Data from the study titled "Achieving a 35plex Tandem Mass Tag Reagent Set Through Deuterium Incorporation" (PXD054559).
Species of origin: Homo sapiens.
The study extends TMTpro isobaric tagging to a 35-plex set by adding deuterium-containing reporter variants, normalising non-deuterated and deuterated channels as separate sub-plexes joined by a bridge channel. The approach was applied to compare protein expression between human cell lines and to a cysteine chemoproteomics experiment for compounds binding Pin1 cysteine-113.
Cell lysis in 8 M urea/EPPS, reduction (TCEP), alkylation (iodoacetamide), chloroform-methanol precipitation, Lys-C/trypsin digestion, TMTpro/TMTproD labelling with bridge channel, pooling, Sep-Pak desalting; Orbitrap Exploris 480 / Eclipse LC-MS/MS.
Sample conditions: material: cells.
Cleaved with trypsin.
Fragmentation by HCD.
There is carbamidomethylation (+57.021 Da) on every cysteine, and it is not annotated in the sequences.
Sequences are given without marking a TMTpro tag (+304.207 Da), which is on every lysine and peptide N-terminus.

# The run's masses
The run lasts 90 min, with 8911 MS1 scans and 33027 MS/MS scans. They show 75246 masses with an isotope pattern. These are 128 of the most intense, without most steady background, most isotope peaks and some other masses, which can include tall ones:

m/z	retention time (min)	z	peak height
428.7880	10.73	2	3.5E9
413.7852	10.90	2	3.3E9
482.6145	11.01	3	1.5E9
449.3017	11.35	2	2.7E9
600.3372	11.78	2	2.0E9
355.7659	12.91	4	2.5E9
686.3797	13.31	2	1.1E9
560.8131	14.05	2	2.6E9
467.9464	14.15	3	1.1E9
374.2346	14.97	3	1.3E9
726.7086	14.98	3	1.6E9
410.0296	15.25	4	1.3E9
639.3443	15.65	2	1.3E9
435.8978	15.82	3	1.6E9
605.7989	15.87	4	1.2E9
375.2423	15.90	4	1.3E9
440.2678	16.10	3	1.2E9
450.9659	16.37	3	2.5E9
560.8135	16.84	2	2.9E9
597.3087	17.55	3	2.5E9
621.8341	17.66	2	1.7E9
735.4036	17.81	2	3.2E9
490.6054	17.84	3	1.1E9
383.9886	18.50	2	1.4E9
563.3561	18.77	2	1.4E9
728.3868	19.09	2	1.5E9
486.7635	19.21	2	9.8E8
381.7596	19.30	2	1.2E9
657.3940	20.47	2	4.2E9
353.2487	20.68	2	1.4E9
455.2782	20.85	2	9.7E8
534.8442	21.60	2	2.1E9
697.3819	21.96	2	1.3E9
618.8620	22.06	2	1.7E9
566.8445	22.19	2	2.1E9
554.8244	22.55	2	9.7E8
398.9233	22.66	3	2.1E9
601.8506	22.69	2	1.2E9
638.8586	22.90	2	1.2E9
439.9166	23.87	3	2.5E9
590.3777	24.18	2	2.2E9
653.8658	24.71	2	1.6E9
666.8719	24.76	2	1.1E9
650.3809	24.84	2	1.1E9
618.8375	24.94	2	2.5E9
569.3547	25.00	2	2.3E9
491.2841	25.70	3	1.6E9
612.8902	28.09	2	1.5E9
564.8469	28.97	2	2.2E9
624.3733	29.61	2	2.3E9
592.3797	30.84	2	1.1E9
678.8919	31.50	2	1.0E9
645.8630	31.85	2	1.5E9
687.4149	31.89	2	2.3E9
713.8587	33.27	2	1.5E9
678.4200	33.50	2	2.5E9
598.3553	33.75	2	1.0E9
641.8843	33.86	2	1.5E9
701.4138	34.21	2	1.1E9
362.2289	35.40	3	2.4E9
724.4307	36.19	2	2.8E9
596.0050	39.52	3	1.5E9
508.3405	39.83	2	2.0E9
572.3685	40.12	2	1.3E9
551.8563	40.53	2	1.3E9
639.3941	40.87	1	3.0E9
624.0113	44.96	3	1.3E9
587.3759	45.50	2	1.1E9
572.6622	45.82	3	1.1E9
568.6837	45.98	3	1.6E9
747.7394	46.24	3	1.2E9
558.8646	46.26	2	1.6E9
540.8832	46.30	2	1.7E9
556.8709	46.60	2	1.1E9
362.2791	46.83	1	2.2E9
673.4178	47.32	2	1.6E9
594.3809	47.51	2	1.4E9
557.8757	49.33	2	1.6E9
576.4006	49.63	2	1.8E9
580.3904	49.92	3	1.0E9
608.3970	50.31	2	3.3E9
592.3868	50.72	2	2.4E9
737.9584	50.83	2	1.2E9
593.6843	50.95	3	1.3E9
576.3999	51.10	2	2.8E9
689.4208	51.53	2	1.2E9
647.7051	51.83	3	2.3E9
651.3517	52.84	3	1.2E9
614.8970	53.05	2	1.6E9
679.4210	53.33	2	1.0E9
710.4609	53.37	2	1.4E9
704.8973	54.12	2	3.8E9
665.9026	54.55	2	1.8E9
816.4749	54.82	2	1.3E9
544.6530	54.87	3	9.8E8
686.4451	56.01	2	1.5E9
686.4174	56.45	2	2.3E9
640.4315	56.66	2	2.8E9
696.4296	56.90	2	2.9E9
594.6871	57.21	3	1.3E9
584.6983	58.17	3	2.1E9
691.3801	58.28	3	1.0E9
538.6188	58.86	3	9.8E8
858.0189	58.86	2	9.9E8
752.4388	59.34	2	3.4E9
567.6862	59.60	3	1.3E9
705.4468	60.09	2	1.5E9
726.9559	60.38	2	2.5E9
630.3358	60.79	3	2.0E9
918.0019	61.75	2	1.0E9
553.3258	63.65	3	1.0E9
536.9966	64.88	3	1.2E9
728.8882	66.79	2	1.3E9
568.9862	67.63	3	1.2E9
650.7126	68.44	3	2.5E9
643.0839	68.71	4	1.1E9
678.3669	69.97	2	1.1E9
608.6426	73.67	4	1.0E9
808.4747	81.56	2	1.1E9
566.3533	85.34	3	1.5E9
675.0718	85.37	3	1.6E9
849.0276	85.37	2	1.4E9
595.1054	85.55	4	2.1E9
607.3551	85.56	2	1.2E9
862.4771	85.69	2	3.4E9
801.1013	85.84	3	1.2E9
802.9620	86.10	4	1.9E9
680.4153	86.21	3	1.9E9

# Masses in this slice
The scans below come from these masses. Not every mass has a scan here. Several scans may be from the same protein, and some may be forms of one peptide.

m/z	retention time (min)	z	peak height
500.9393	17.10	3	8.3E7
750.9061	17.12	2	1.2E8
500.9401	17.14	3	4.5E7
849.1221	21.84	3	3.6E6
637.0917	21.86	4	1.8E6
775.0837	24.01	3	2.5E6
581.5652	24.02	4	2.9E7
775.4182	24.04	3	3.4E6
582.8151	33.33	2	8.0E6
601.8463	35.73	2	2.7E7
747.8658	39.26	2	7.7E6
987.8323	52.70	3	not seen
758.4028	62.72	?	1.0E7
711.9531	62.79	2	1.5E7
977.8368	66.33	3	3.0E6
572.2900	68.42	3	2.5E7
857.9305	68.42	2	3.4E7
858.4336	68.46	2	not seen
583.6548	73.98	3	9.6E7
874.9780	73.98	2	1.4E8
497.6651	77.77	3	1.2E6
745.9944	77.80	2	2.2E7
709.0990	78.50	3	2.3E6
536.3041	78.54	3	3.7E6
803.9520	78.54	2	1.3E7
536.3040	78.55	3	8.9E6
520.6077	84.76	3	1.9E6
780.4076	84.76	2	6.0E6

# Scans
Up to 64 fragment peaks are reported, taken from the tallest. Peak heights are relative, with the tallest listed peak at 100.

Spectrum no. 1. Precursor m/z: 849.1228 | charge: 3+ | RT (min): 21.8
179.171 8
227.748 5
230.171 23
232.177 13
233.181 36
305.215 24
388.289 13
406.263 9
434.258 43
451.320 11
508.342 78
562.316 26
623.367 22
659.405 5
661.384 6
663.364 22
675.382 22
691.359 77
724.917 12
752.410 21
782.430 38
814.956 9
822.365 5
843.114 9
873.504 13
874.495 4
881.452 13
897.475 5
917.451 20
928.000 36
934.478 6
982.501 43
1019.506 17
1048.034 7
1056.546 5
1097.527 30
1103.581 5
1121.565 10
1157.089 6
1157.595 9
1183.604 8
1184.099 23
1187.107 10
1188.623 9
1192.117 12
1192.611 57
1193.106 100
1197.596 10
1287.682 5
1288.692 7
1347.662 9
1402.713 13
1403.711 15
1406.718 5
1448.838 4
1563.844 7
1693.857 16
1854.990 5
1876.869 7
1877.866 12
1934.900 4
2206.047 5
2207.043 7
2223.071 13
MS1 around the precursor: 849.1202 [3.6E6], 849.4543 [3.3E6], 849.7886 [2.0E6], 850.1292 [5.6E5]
Putative peptide: EQEPEKVDTEEDGK
Match probability: 99%
Other possibilities: none
Ion assignments: 451.320 (y1); 508.342 (y2); 623.367 (y3); 752.410 (y4); 881.452 (y5); 982.501 (y6); 1097.527 (y7); 814.956 (y9++); 1854.990 (y11); 928.000 (y11++); 1056.546 (y13++); 434.258 (b1); 562.316 (b2); 691.359 (b3); 917.451 (b5); 675.382 (b6++); 1448.838 (b7); 724.917 (b7++); 1563.844 (b8); 782.430 (b8++); 897.475 (b10++); 1019.506 (b12++); 406.263 (a1); 663.364 (a3); 843.114 (parent-H2O+++); 659.405 (int(PEK)); 873.504 (int(PEKVD)); 305.215 (cleaved tag)

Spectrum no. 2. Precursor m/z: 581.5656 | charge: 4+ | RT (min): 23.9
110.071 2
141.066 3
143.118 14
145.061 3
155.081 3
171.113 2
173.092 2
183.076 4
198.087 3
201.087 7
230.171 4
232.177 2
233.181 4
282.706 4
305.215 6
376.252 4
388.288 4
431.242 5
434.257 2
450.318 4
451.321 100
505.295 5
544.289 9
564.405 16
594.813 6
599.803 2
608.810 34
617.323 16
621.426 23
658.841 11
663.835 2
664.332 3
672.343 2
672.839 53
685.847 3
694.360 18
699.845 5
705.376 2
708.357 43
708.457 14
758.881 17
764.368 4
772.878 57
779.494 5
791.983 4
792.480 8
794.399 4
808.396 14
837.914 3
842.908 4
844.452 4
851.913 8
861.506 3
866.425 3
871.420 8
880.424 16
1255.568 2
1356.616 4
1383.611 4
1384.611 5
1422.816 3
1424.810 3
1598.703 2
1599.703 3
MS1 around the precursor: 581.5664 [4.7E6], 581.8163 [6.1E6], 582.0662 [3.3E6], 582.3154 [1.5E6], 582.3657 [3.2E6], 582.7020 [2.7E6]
Putative peptide: AEAERPEEQAEASGLK
Match probability: 99%
Other possibilities: none
Ion assignments: 451.321 (y1); 564.405 (y2); 282.706 (y2++); 621.426 (y3); 708.457 (y4); 779.494 (y5); 376.252 (b1); 505.295 (b2); 705.376 (b4); 431.242 (b5++); 544.289 (b7++); 608.810 (b8++); 672.839 (b9++); 708.357 (b10++); 772.878 (b11++); 808.396 (b12++); 851.913 (b13++); 880.424 (b14++); 844.452 (b5-NH3); 599.803 (b8-H2O++); 663.835 (b9-H2O++); 664.332 (b9-NH3++); 699.845 (b10-NH3++); 764.368 (b11-NH3++); 842.908 (b13-H2O++); 871.420 (b14-H2O++); 143.118 (int(GL-CO)); 145.061 (int(SG)); 171.113 (int(GL)); 173.092 (int(EA-CO)); 183.076 (int(EA-H2O)); 201.087 (int(EA)); 305.215 (cleaved tag)

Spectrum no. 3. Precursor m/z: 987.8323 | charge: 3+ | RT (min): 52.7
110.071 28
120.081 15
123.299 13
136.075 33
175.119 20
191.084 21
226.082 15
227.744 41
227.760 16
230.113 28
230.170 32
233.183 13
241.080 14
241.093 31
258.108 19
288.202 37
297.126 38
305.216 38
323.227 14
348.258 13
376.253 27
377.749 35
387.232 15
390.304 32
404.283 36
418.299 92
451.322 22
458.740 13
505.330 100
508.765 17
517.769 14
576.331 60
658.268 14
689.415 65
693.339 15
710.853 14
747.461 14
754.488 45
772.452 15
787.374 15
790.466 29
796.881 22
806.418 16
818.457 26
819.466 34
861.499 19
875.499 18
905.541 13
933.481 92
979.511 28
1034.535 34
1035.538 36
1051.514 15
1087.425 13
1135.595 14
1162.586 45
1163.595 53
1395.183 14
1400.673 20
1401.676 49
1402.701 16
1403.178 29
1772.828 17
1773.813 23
Putative peptide: AAELTATQVEEEEEEEDFRK
Match probability: 90%
Other possibilities: none
Ion assignments: 451.322 (y1); 754.488 (y3); 377.749 (y3++); 693.339 (y8++); 1772.828 (y11); 376.253 (b1); 576.331 (b3); 689.415 (b4); 790.466 (b5); 861.499 (b6); 772.452 (b5-H2O); 348.258 (a1); 120.081 (imm(F)); 305.216 (cleaved tag)

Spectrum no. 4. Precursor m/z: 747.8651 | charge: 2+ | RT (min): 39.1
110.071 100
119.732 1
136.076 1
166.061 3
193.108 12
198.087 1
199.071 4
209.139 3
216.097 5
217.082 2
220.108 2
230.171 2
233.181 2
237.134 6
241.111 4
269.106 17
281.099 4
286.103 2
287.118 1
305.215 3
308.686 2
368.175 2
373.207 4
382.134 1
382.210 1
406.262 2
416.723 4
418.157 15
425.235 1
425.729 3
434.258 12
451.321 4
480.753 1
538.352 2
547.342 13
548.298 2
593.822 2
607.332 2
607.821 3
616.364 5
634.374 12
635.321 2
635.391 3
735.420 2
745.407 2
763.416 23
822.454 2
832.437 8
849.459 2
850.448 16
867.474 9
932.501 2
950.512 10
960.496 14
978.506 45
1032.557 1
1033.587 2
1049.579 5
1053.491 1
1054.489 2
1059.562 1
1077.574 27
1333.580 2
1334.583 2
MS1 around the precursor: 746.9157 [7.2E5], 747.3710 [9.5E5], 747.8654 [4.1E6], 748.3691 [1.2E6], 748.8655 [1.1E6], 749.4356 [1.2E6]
Putative peptide: ELSESQVHMM
Match probability: 99%
Other possibilities: none
Ion assignments: 281.099 (y2); 418.157 (y3); 434.258 (b1); 547.342 (b2); 634.374 (b3); 763.416 (b4); 850.448 (b5); 978.506 (b6); 1077.574 (b7); 607.821 (b8++); 616.364 (b3-H2O); 745.407 (b4-H2O); 832.437 (b5-H2O); 960.496 (b6-H2O); 1059.562 (b7-H2O); 406.262 (a1); 735.420 (a4); 822.454 (a5); 950.512 (a6); 1049.579 (a7); 198.087 (int(SQ-H2O)); 199.071 (int(SE-H2O)); 209.139 (int(VH-CO)); 216.097 (int(SQ)); 217.082 (int(SE)); 237.134 (int(VH)); 241.111 (int(HM-CO)); 269.106 (int(HM)); 368.175 (int(VHM)); 110.071 (imm(H)); 305.215 (cleaved tag)

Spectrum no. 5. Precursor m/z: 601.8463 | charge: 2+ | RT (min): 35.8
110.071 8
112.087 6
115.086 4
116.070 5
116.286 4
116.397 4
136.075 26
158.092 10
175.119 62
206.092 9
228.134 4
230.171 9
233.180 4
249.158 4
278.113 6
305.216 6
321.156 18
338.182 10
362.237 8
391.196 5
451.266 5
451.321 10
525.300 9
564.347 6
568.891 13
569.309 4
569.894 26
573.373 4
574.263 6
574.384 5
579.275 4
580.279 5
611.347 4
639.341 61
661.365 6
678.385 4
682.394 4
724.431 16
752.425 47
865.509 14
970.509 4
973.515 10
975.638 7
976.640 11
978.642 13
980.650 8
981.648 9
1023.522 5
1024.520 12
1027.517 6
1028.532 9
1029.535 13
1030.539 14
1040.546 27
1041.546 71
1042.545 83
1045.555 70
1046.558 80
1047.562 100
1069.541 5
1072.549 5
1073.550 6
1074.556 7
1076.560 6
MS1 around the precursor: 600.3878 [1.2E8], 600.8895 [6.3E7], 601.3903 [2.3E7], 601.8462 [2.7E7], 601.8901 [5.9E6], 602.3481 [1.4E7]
Putative peptide: GYNLIYR
Match probability: 99%
Other possibilities: none
Ion assignments: 175.119 (y1); 338.182 (y2); 451.266 (y3); 564.347 (y4); 362.237 (b1); 525.300 (b2); 639.341 (b3); 752.425 (b4); 865.509 (b5); 158.092 (y1-NH3); 321.156 (y2-NH3); 661.365 (y5-NH3); 611.347 (a3); 724.431 (a4); 391.196 (int(YNL)); 112.087 (imm(R-NH3)); 136.075 (imm(Y)); 305.216 (cleaved tag)

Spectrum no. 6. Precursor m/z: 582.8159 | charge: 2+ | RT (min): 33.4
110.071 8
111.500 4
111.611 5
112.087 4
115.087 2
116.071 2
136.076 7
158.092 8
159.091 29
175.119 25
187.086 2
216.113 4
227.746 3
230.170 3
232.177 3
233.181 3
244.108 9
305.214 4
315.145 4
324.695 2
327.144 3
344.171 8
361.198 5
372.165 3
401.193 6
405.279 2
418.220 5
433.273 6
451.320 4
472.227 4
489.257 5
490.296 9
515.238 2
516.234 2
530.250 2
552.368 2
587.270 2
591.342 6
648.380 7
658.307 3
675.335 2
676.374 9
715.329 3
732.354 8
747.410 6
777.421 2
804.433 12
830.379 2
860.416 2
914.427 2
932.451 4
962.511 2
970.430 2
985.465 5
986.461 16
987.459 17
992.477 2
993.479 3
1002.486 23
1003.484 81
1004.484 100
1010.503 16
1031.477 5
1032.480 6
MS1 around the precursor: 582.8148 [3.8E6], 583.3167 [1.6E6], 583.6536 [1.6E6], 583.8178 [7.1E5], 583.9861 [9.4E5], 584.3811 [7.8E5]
Putative peptide: QGWAGWR
Match probability: 99%
Other possibilities: none
Ion assignments: 175.119 (y1); 361.198 (y2); 418.220 (y3); 489.257 (y4); 675.335 (y5); 732.354 (y6); 433.273 (b1); 490.296 (b2); 676.374 (b3); 747.410 (b4); 804.433 (b5); 158.092 (y1-NH3); 344.171 (y2-NH3); 401.193 (y3-NH3); 472.227 (y4-NH3); 658.307 (y5-NH3); 715.329 (y6-NH3); 405.279 (a1); 648.380 (a3); 315.145 (int(GWA)); 372.165 (int(GWAG)); 112.087 (imm(R-NH3)); 159.091 (imm(W)); 305.214 (cleaved tag)

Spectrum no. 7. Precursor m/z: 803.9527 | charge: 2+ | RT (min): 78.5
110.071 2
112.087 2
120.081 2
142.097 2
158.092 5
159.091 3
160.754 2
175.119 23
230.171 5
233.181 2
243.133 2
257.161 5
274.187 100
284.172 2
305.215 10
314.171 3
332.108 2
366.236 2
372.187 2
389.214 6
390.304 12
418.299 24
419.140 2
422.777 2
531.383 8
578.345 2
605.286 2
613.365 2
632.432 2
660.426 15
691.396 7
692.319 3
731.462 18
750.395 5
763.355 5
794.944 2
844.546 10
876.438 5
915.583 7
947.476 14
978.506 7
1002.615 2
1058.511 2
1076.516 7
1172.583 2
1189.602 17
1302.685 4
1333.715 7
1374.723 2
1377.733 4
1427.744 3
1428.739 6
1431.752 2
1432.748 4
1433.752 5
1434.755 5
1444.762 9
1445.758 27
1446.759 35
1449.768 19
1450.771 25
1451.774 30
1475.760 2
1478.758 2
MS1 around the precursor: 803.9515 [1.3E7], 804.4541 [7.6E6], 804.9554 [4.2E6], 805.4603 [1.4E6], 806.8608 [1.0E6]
Putative peptide: ILEALASSEDVR
Match probability: 99%
Other possibilities: none
Ion assignments: 175.119 (y1); 274.187 (y2); 389.214 (y3); 605.286 (y5); 692.319 (y6); 763.355 (y7); 876.438 (y8); 947.476 (y9); 1076.516 (y10); 1189.602 (y11); 418.299 (b1); 531.383 (b2); 660.426 (b3); 731.462 (b4); 844.546 (b5); 915.583 (b6); 1002.615 (b7); 1333.715 (b10); 158.092 (y1-NH3); 257.161 (y2-NH3); 372.187 (y3-NH3); 1058.511 (y10-H2O); 1172.583 (y11-NH3); 390.304 (a1); 632.432 (a3); 794.944 (parent-H2O++); 243.133 (int(LE)); 314.171 (int(LEA)); 332.108 (int(SED)); 419.140 (int(SSED)); 112.087 (imm(R-NH3)); 305.215 (cleaved tag)

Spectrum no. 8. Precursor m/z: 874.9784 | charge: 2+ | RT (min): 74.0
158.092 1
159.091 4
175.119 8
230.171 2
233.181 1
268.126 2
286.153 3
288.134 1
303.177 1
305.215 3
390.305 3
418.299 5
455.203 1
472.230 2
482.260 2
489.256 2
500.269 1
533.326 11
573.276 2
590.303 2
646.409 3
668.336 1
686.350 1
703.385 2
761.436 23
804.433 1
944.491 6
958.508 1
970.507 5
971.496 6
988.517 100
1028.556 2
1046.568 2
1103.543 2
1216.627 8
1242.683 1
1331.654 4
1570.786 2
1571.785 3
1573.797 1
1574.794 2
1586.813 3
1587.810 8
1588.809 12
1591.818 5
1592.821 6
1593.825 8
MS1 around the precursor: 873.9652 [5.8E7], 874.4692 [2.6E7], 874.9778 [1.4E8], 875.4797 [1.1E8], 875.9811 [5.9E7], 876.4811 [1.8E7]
Putative peptide: LDIDPSTITWQR
Match probability: 99%
Other possibilities: none
Ion assignments: 175.119 (y1); 303.177 (y2); 489.256 (y3); 590.303 (y4); 703.385 (y5); 804.433 (y6); 988.517 (y8); 1103.543 (y9); 1216.627 (y10); 1331.654 (y11); 418.299 (b1); 533.326 (b2); 646.409 (b3); 761.436 (b4); 1046.568 (b7); 158.092 (y1-NH3); 286.153 (y2-NH3); 472.230 (y3-NH3); 573.276 (y4-NH3); 970.507 (y8-H2O); 971.496 (y8-NH3); 1028.556 (b7-H2O); 1242.683 (b9-H2O); 390.305 (a1); 288.134 (int(TW)); 500.269 (int(PSTIT)); 686.350 (int(PSTITW)); 159.091 (imm(W)); 305.215 (cleaved tag)

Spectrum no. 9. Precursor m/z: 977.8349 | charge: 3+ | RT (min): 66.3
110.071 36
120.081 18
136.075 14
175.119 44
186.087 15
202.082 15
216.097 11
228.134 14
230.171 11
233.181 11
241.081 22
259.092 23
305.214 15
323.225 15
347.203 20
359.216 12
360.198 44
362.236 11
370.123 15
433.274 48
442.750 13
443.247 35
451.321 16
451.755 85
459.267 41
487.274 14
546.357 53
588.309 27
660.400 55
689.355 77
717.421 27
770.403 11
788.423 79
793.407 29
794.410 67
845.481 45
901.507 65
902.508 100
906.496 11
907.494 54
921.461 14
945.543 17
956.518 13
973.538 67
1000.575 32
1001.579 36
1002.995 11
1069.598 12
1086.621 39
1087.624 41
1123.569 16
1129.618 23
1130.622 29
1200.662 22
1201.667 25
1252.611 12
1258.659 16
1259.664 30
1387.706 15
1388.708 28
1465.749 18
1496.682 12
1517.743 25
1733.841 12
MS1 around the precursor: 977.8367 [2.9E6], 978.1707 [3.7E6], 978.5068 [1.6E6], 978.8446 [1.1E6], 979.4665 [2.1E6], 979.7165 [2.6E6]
Putative peptide: GALNGQGALNSQEEEEVIVTEVGQR
Match probability: 99%
Other possibilities: none
Ion assignments: 175.119 (y1); 360.198 (y3); 459.267 (y4); 588.309 (y5); 689.355 (y6); 788.423 (y7); 901.507 (y8); 1000.575 (y9); 1129.618 (y10); 1258.659 (y11); 1387.706 (y12); 362.236 (b1); 433.274 (b2); 546.357 (b3); 660.400 (b4); 717.421 (b5); 845.481 (b6); 902.508 (b7); 973.538 (b8); 1086.621 (b9); 1200.662 (b10); 442.750 (y8-NH3++); 956.518 (b8-NH3); 1069.598 (b9-NH3); 945.543 (a8); 186.087 (int(GQ)); 202.082 (int(NS)); 216.097 (int(SQ)); 228.134 (int(LN)); 241.081 (int(EE-H2O)); 259.092 (int(EE)); 443.247 (int(IVTE)); 305.214 (cleaved tag); 1001.579 (y9 M+1); 1087.624 (b9 M+1); 1130.622 (y10 M+1); 1201.667 (b10 M+1)

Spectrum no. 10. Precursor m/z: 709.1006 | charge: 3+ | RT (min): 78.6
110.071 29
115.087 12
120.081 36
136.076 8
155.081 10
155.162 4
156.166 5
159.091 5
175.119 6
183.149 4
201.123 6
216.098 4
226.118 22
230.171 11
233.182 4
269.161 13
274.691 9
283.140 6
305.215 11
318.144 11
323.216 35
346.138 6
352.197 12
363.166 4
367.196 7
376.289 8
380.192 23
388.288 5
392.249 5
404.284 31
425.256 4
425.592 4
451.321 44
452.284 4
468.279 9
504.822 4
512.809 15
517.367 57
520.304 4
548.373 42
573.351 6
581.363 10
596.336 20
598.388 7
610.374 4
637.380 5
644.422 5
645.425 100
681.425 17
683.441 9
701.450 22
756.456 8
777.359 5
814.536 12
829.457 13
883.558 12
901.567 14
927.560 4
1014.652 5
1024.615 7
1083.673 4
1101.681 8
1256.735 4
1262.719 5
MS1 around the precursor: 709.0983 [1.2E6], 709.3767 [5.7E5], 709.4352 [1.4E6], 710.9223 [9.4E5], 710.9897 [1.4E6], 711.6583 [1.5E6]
Putative peptide: VLPSISLSPGPQPPK
Match probability: 99%
Other possibilities: none
Ion assignments: 451.321 (y1); 548.373 (y2); 274.691 (y2++); 645.425 (y3); 323.216 (y3++); 927.560 (y6); 1024.615 (y7); 512.809 (y7++); 404.284 (b1); 517.367 (b2); 701.450 (b4); 814.536 (b5); 901.567 (b6); 1014.652 (b7); 1101.681 (b8); 683.441 (b4-H2O); 883.558 (b6-H2O); 1083.673 (b8-H2O); 376.289 (a1); 155.081 (int(PG)); 201.123 (int(SI)); 226.118 (int(PQ)); 283.140 (int(GPQ)); 380.192 (int(PGPQ)); 305.215 (cleaved tag)

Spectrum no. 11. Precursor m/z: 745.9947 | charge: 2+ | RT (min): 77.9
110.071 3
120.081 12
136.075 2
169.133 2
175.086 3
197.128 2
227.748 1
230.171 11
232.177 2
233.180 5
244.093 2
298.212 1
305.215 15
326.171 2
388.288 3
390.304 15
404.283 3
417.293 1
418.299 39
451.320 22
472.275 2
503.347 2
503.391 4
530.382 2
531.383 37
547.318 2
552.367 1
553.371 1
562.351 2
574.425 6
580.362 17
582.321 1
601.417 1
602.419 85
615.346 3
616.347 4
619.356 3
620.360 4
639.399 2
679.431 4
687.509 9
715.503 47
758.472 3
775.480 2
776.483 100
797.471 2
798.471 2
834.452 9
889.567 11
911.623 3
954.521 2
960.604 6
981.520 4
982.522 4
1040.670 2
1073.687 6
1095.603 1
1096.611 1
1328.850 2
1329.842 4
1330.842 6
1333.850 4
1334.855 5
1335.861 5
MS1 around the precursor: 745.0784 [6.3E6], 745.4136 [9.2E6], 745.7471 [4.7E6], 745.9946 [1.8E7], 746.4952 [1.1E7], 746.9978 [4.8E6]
Putative peptide: LLAIPVEK
Match probability: 99%
Other possibilities: none
Ion assignments: 451.320 (y1); 580.362 (y2); 679.431 (y3); 776.483 (y4); 889.567 (y5); 960.604 (y6); 1073.687 (y7); 418.299 (b1); 531.383 (b2); 602.419 (b3); 715.503 (b4); 911.623 (b6); 1040.670 (b7); 562.351 (y2-H2O); 758.472 (y4-H2O); 390.304 (a1); 503.391 (a2); 574.425 (a3); 687.509 (a4); 169.133 (int(PV-CO)); 197.128 (int(PV)); 298.212 (int(LAI)); 326.171 (int(PVE)); 305.215 (cleaved tag)

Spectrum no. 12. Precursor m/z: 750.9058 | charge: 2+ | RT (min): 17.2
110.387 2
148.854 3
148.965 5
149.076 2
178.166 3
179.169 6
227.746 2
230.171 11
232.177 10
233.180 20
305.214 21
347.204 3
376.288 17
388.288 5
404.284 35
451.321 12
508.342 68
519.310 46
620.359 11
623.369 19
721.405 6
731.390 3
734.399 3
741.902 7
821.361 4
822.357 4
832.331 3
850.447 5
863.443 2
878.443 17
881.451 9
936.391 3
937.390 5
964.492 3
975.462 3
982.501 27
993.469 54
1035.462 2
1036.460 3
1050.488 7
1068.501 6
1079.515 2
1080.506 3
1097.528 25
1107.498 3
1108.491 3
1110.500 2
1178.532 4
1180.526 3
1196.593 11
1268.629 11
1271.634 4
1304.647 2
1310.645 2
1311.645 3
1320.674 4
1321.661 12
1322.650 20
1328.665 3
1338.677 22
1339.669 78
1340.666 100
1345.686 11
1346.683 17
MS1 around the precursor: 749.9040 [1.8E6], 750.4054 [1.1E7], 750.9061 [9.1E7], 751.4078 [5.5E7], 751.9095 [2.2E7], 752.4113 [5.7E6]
Against scan 1, the neutral mass is about 1044.55 Da lighter. The peaks in common include that scan's y1, y2, y3, y5, y6 and y7. Shifted by that mass: scan 1's b7 to 404.284 (b1 here).
Putative peptide: VDTEEDGK
Match probability: 99%
Other possibilities: none
Ion assignments: 451.321 (y1); 508.342 (y2); 623.369 (y3); 881.451 (y5); 982.501 (y6); 1097.528 (y7); 404.284 (b1); 519.310 (b2); 620.359 (b3); 878.443 (b5); 993.469 (b6); 1050.488 (b7); 734.399 (y4-H2O); 863.443 (y5-H2O); 964.492 (y6-H2O); 1079.515 (y7-H2O); 1080.506 (y7-NH3); 731.390 (b4-H2O); 975.462 (b6-H2O); 376.288 (a1); 850.447 (a5); 741.902 (parent-H2O++); 305.214 (cleaved tag)

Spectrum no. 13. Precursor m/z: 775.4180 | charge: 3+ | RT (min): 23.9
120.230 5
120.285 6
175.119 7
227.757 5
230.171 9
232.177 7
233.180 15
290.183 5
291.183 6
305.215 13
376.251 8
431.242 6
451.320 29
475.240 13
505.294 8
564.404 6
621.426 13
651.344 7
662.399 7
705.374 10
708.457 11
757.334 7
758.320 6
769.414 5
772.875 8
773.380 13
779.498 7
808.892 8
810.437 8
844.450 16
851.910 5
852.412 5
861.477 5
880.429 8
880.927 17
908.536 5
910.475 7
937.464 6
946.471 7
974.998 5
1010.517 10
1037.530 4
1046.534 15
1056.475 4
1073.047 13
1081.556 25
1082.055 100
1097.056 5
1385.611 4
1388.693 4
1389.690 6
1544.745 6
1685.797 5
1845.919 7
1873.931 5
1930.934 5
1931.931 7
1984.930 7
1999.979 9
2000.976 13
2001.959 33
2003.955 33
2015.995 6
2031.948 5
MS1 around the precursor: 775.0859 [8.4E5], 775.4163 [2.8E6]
Relative to scan 2, the neutral mass is about 1.00 Da heavier. Shared peaks include that scan's b2, b4, b5++, y1, y2, y3, y4 and y5. Shifted by that mass, divided by the ion's charge: that scan's b11++ to 773.380, b12++ to 808.892, b13++ to 852.412, b14++ to 880.927.
Putative peptide: AEAERPEEQ[Deamidated]AEASGLK
Match probability: 75%
Other possibilities: AEAERPEEQAEASGLK with an M+1 precursor - 10%
The 1 Da shift has two readings: isotope or deamidation.
Ion assignments for the first candidate: 451.320 (y1); 564.404 (y2); 621.426 (y3); 708.457 (y4); 779.498 (y5); 908.536 (y6); 810.437 (y12++); 910.475 (y14++); 974.998 (y15++); 376.251 (b1); 505.294 (b2); 705.374 (b4); 861.477 (b5); 431.242 (b5++); 773.380 (b11++); 808.892 (b12++); 852.412 (b13++); 880.927 (b14++); 1873.931 (b15); 937.464 (b15++); 1931.931 (y15-NH3); 844.450 (b5-NH3); 1685.797 (b13-H2O); 1845.919 (a15); 769.414 (parent-H2O+++); 305.215 (cleaved tag)

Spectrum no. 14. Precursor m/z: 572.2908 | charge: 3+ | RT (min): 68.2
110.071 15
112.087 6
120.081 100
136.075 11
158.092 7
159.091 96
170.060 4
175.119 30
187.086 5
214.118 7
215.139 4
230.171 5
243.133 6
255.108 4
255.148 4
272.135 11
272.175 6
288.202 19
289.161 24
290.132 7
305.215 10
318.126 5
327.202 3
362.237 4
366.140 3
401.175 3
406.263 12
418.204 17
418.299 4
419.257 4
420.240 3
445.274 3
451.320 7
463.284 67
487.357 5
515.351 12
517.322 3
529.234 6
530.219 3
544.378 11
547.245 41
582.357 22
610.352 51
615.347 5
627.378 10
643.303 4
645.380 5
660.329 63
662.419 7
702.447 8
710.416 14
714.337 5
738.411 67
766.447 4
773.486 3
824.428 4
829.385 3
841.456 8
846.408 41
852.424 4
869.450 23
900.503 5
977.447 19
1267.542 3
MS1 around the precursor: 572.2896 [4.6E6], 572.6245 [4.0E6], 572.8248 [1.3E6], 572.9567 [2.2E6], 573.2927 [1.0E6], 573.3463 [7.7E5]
Putative peptide: TGFQMWLEENR
Match probability: 99%
Other possibilities: none
Ion assignments: 175.119 (y1); 289.161 (y2); 418.204 (y3); 547.245 (y4); 660.329 (y5); 846.408 (y6); 977.447 (y7); 406.263 (b1); 463.284 (b2); 610.352 (b3); 738.411 (b4); 869.450 (b5); 158.092 (y1-NH3); 272.135 (y2-NH3); 401.175 (y3-NH3); 529.234 (y4-H2O); 530.219 (y4-NH3); 643.303 (y5-NH3); 829.385 (y6-NH3); 445.274 (b2-H2O); 852.424 (b5-NH3); 582.357 (a3); 710.416 (a4); 841.456 (a5); 215.139 (int(LE-CO)); 243.133 (int(LE)); 290.132 (int(MW-CO)); 318.126 (int(MW)); 112.087 (imm(R-NH3)); 120.081 (imm(F)); 159.091 (imm(W)); 305.215 (cleaved tag)

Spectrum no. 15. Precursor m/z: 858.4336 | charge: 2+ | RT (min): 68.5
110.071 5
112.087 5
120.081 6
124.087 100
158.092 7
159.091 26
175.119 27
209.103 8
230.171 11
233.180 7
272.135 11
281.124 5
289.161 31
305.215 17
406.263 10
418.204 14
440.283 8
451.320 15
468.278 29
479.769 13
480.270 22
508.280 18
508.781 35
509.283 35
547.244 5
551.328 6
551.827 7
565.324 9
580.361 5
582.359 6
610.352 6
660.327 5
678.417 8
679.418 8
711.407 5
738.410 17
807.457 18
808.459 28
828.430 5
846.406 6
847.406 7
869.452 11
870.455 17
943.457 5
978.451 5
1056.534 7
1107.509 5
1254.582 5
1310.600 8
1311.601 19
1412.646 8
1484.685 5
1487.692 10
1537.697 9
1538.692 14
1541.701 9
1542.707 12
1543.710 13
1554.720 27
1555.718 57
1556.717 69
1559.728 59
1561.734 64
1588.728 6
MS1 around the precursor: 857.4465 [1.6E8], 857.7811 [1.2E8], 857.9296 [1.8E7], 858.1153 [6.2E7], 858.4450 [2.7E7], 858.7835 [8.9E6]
Putative peptide: TGFQMWLEENR with an M+1 precursor
Match probability: 99%
Other possibilities: none
Ion assignments: 175.119 (y1); 289.161 (y2); 418.204 (y3); 547.244 (y4); 660.327 (y5); 846.406 (y6); 406.263 (b1); 610.352 (b3); 738.410 (b4); 869.452 (b5); 158.092 (y1-NH3); 272.135 (y2-NH3); 582.359 (a3); 112.087 (imm(R-NH3)); 120.081 (imm(F)); 159.091 (imm(W)); 305.215 (cleaved tag); 847.406 (y6 M+1); 870.455 (b5 M+1)

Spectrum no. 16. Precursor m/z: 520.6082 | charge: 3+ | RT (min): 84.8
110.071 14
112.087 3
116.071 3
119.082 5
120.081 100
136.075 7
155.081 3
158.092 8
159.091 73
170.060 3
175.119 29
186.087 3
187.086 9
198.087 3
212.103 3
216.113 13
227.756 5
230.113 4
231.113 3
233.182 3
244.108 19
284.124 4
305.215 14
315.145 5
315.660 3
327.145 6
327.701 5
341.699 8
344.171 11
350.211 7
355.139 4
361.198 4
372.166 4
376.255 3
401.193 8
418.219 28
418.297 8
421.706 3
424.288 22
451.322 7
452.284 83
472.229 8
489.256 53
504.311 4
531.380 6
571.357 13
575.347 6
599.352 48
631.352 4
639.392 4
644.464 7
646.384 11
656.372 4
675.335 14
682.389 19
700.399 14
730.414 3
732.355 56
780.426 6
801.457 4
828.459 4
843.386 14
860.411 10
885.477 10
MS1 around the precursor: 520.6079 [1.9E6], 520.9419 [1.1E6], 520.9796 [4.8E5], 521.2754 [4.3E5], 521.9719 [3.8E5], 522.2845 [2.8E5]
Compared with scan 6, the neutral mass is about 395.19 Da heavier. Recurring here: scan 6's y1, y2, y3, y4, y5 and y6. Moved by the same mass: that scan's b1 to 828.459 (b4 here), b2 to 885.477 (b5 here).
Putative peptide: FFTQGWAGWR
Match probability: 99%
Other possibilities: none
Ion assignments: 175.119 (y1); 361.198 (y2); 418.219 (y3); 489.256 (y4); 675.335 (y5); 732.355 (y6); 860.411 (y7); 452.284 (b1); 599.352 (b2); 700.399 (b3); 828.459 (b4); 885.477 (b5); 158.092 (y1-NH3); 344.171 (y2-NH3); 401.193 (y3-NH3); 472.229 (y4-NH3); 843.386 (y7-NH3); 682.389 (b3-H2O); 424.288 (a1); 571.357 (a2); 186.087 (int(QG)); 212.103 (int(TQ-H2O)); 216.113 (int(GW-CO)); 230.113 (int(TQ)); 244.108 (int(GW)); 315.145 (int(GWA)); 372.166 (int(QGW)); 112.087 (imm(R-NH3)); 120.081 (imm(F)); 159.091 (imm(W)); 305.215 (cleaved tag)

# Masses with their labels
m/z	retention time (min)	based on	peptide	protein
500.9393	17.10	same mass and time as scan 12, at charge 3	VDTEEDGK	AKAP12
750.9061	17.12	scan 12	VDTEEDGK	AKAP12
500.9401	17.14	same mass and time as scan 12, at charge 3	VDTEEDGK	AKAP12
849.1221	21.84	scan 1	EQEPEKVDTEEDGK	AKAP12
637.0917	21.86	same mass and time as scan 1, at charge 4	EQEPEKVDTEEDGK	AKAP12
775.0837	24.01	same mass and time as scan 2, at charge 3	AEAERPEEQAEASGLK	AKAP12
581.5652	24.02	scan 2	AEAERPEEQAEASGLK	AKAP12
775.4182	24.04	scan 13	AEAERPEEQ[Deamidated]AEASGLK (uncertain)	AKAP12
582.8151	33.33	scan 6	QGWAGWR	AKAP12
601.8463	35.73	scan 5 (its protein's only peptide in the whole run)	GYNLIYR	TMEM192 (rests on one peptide)
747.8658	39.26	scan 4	ELSESQVHMM	AKAP12
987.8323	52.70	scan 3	AAELTATQVEEEEEEEDFRK	WDHD1
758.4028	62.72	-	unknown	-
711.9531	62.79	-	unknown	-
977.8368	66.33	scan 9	GALNGQGALNSQEEEEVIVTEVGQR	AKAP12
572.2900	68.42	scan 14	TGFQMWLEENR	WDHD1
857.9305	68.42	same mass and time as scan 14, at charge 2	TGFQMWLEENR	WDHD1
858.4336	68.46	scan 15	TGFQMWLEENR with an M+1 precursor	WDHD1
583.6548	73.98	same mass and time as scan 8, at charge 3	LDIDPSTITWQR	MTHFD1L
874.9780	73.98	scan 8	LDIDPSTITWQR	MTHFD1L
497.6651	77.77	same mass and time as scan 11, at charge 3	LLAIPVEK	WDHD1
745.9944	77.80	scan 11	LLAIPVEK	WDHD1
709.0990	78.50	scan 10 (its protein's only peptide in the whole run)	VLPSISLSPGPQPPK	RAD9A (rests on one peptide)
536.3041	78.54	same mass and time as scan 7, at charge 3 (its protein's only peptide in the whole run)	ILEALASSEDVR	LNPEP (rests on one peptide)
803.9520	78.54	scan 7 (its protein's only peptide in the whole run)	ILEALASSEDVR	LNPEP (rests on one peptide)
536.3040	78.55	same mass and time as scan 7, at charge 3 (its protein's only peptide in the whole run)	ILEALASSEDVR	LNPEP (rests on one peptide)
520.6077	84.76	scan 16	FFTQGWAGWR	AKAP12
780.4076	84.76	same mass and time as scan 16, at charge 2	FFTQGWAGWR	AKAP12

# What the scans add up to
- Scans 1, 2, 4, 6, 9, 12, 13 and 16: 7 peptides of A-kinase anchor protein 12 (AKAP12, Q02952). These scans cover residues 86-110, 299-308, 329-342, 883-892 and 1072-1087 of its 1782 residues.
- Scans 3, 11, 14 and 15: 3 peptides of WD repeat and HMG-box DNA-binding protein 1 (WDHD1, O75717). These scans cover residues 201-208, 820-839 and 1020-1030 of its 1129 residues.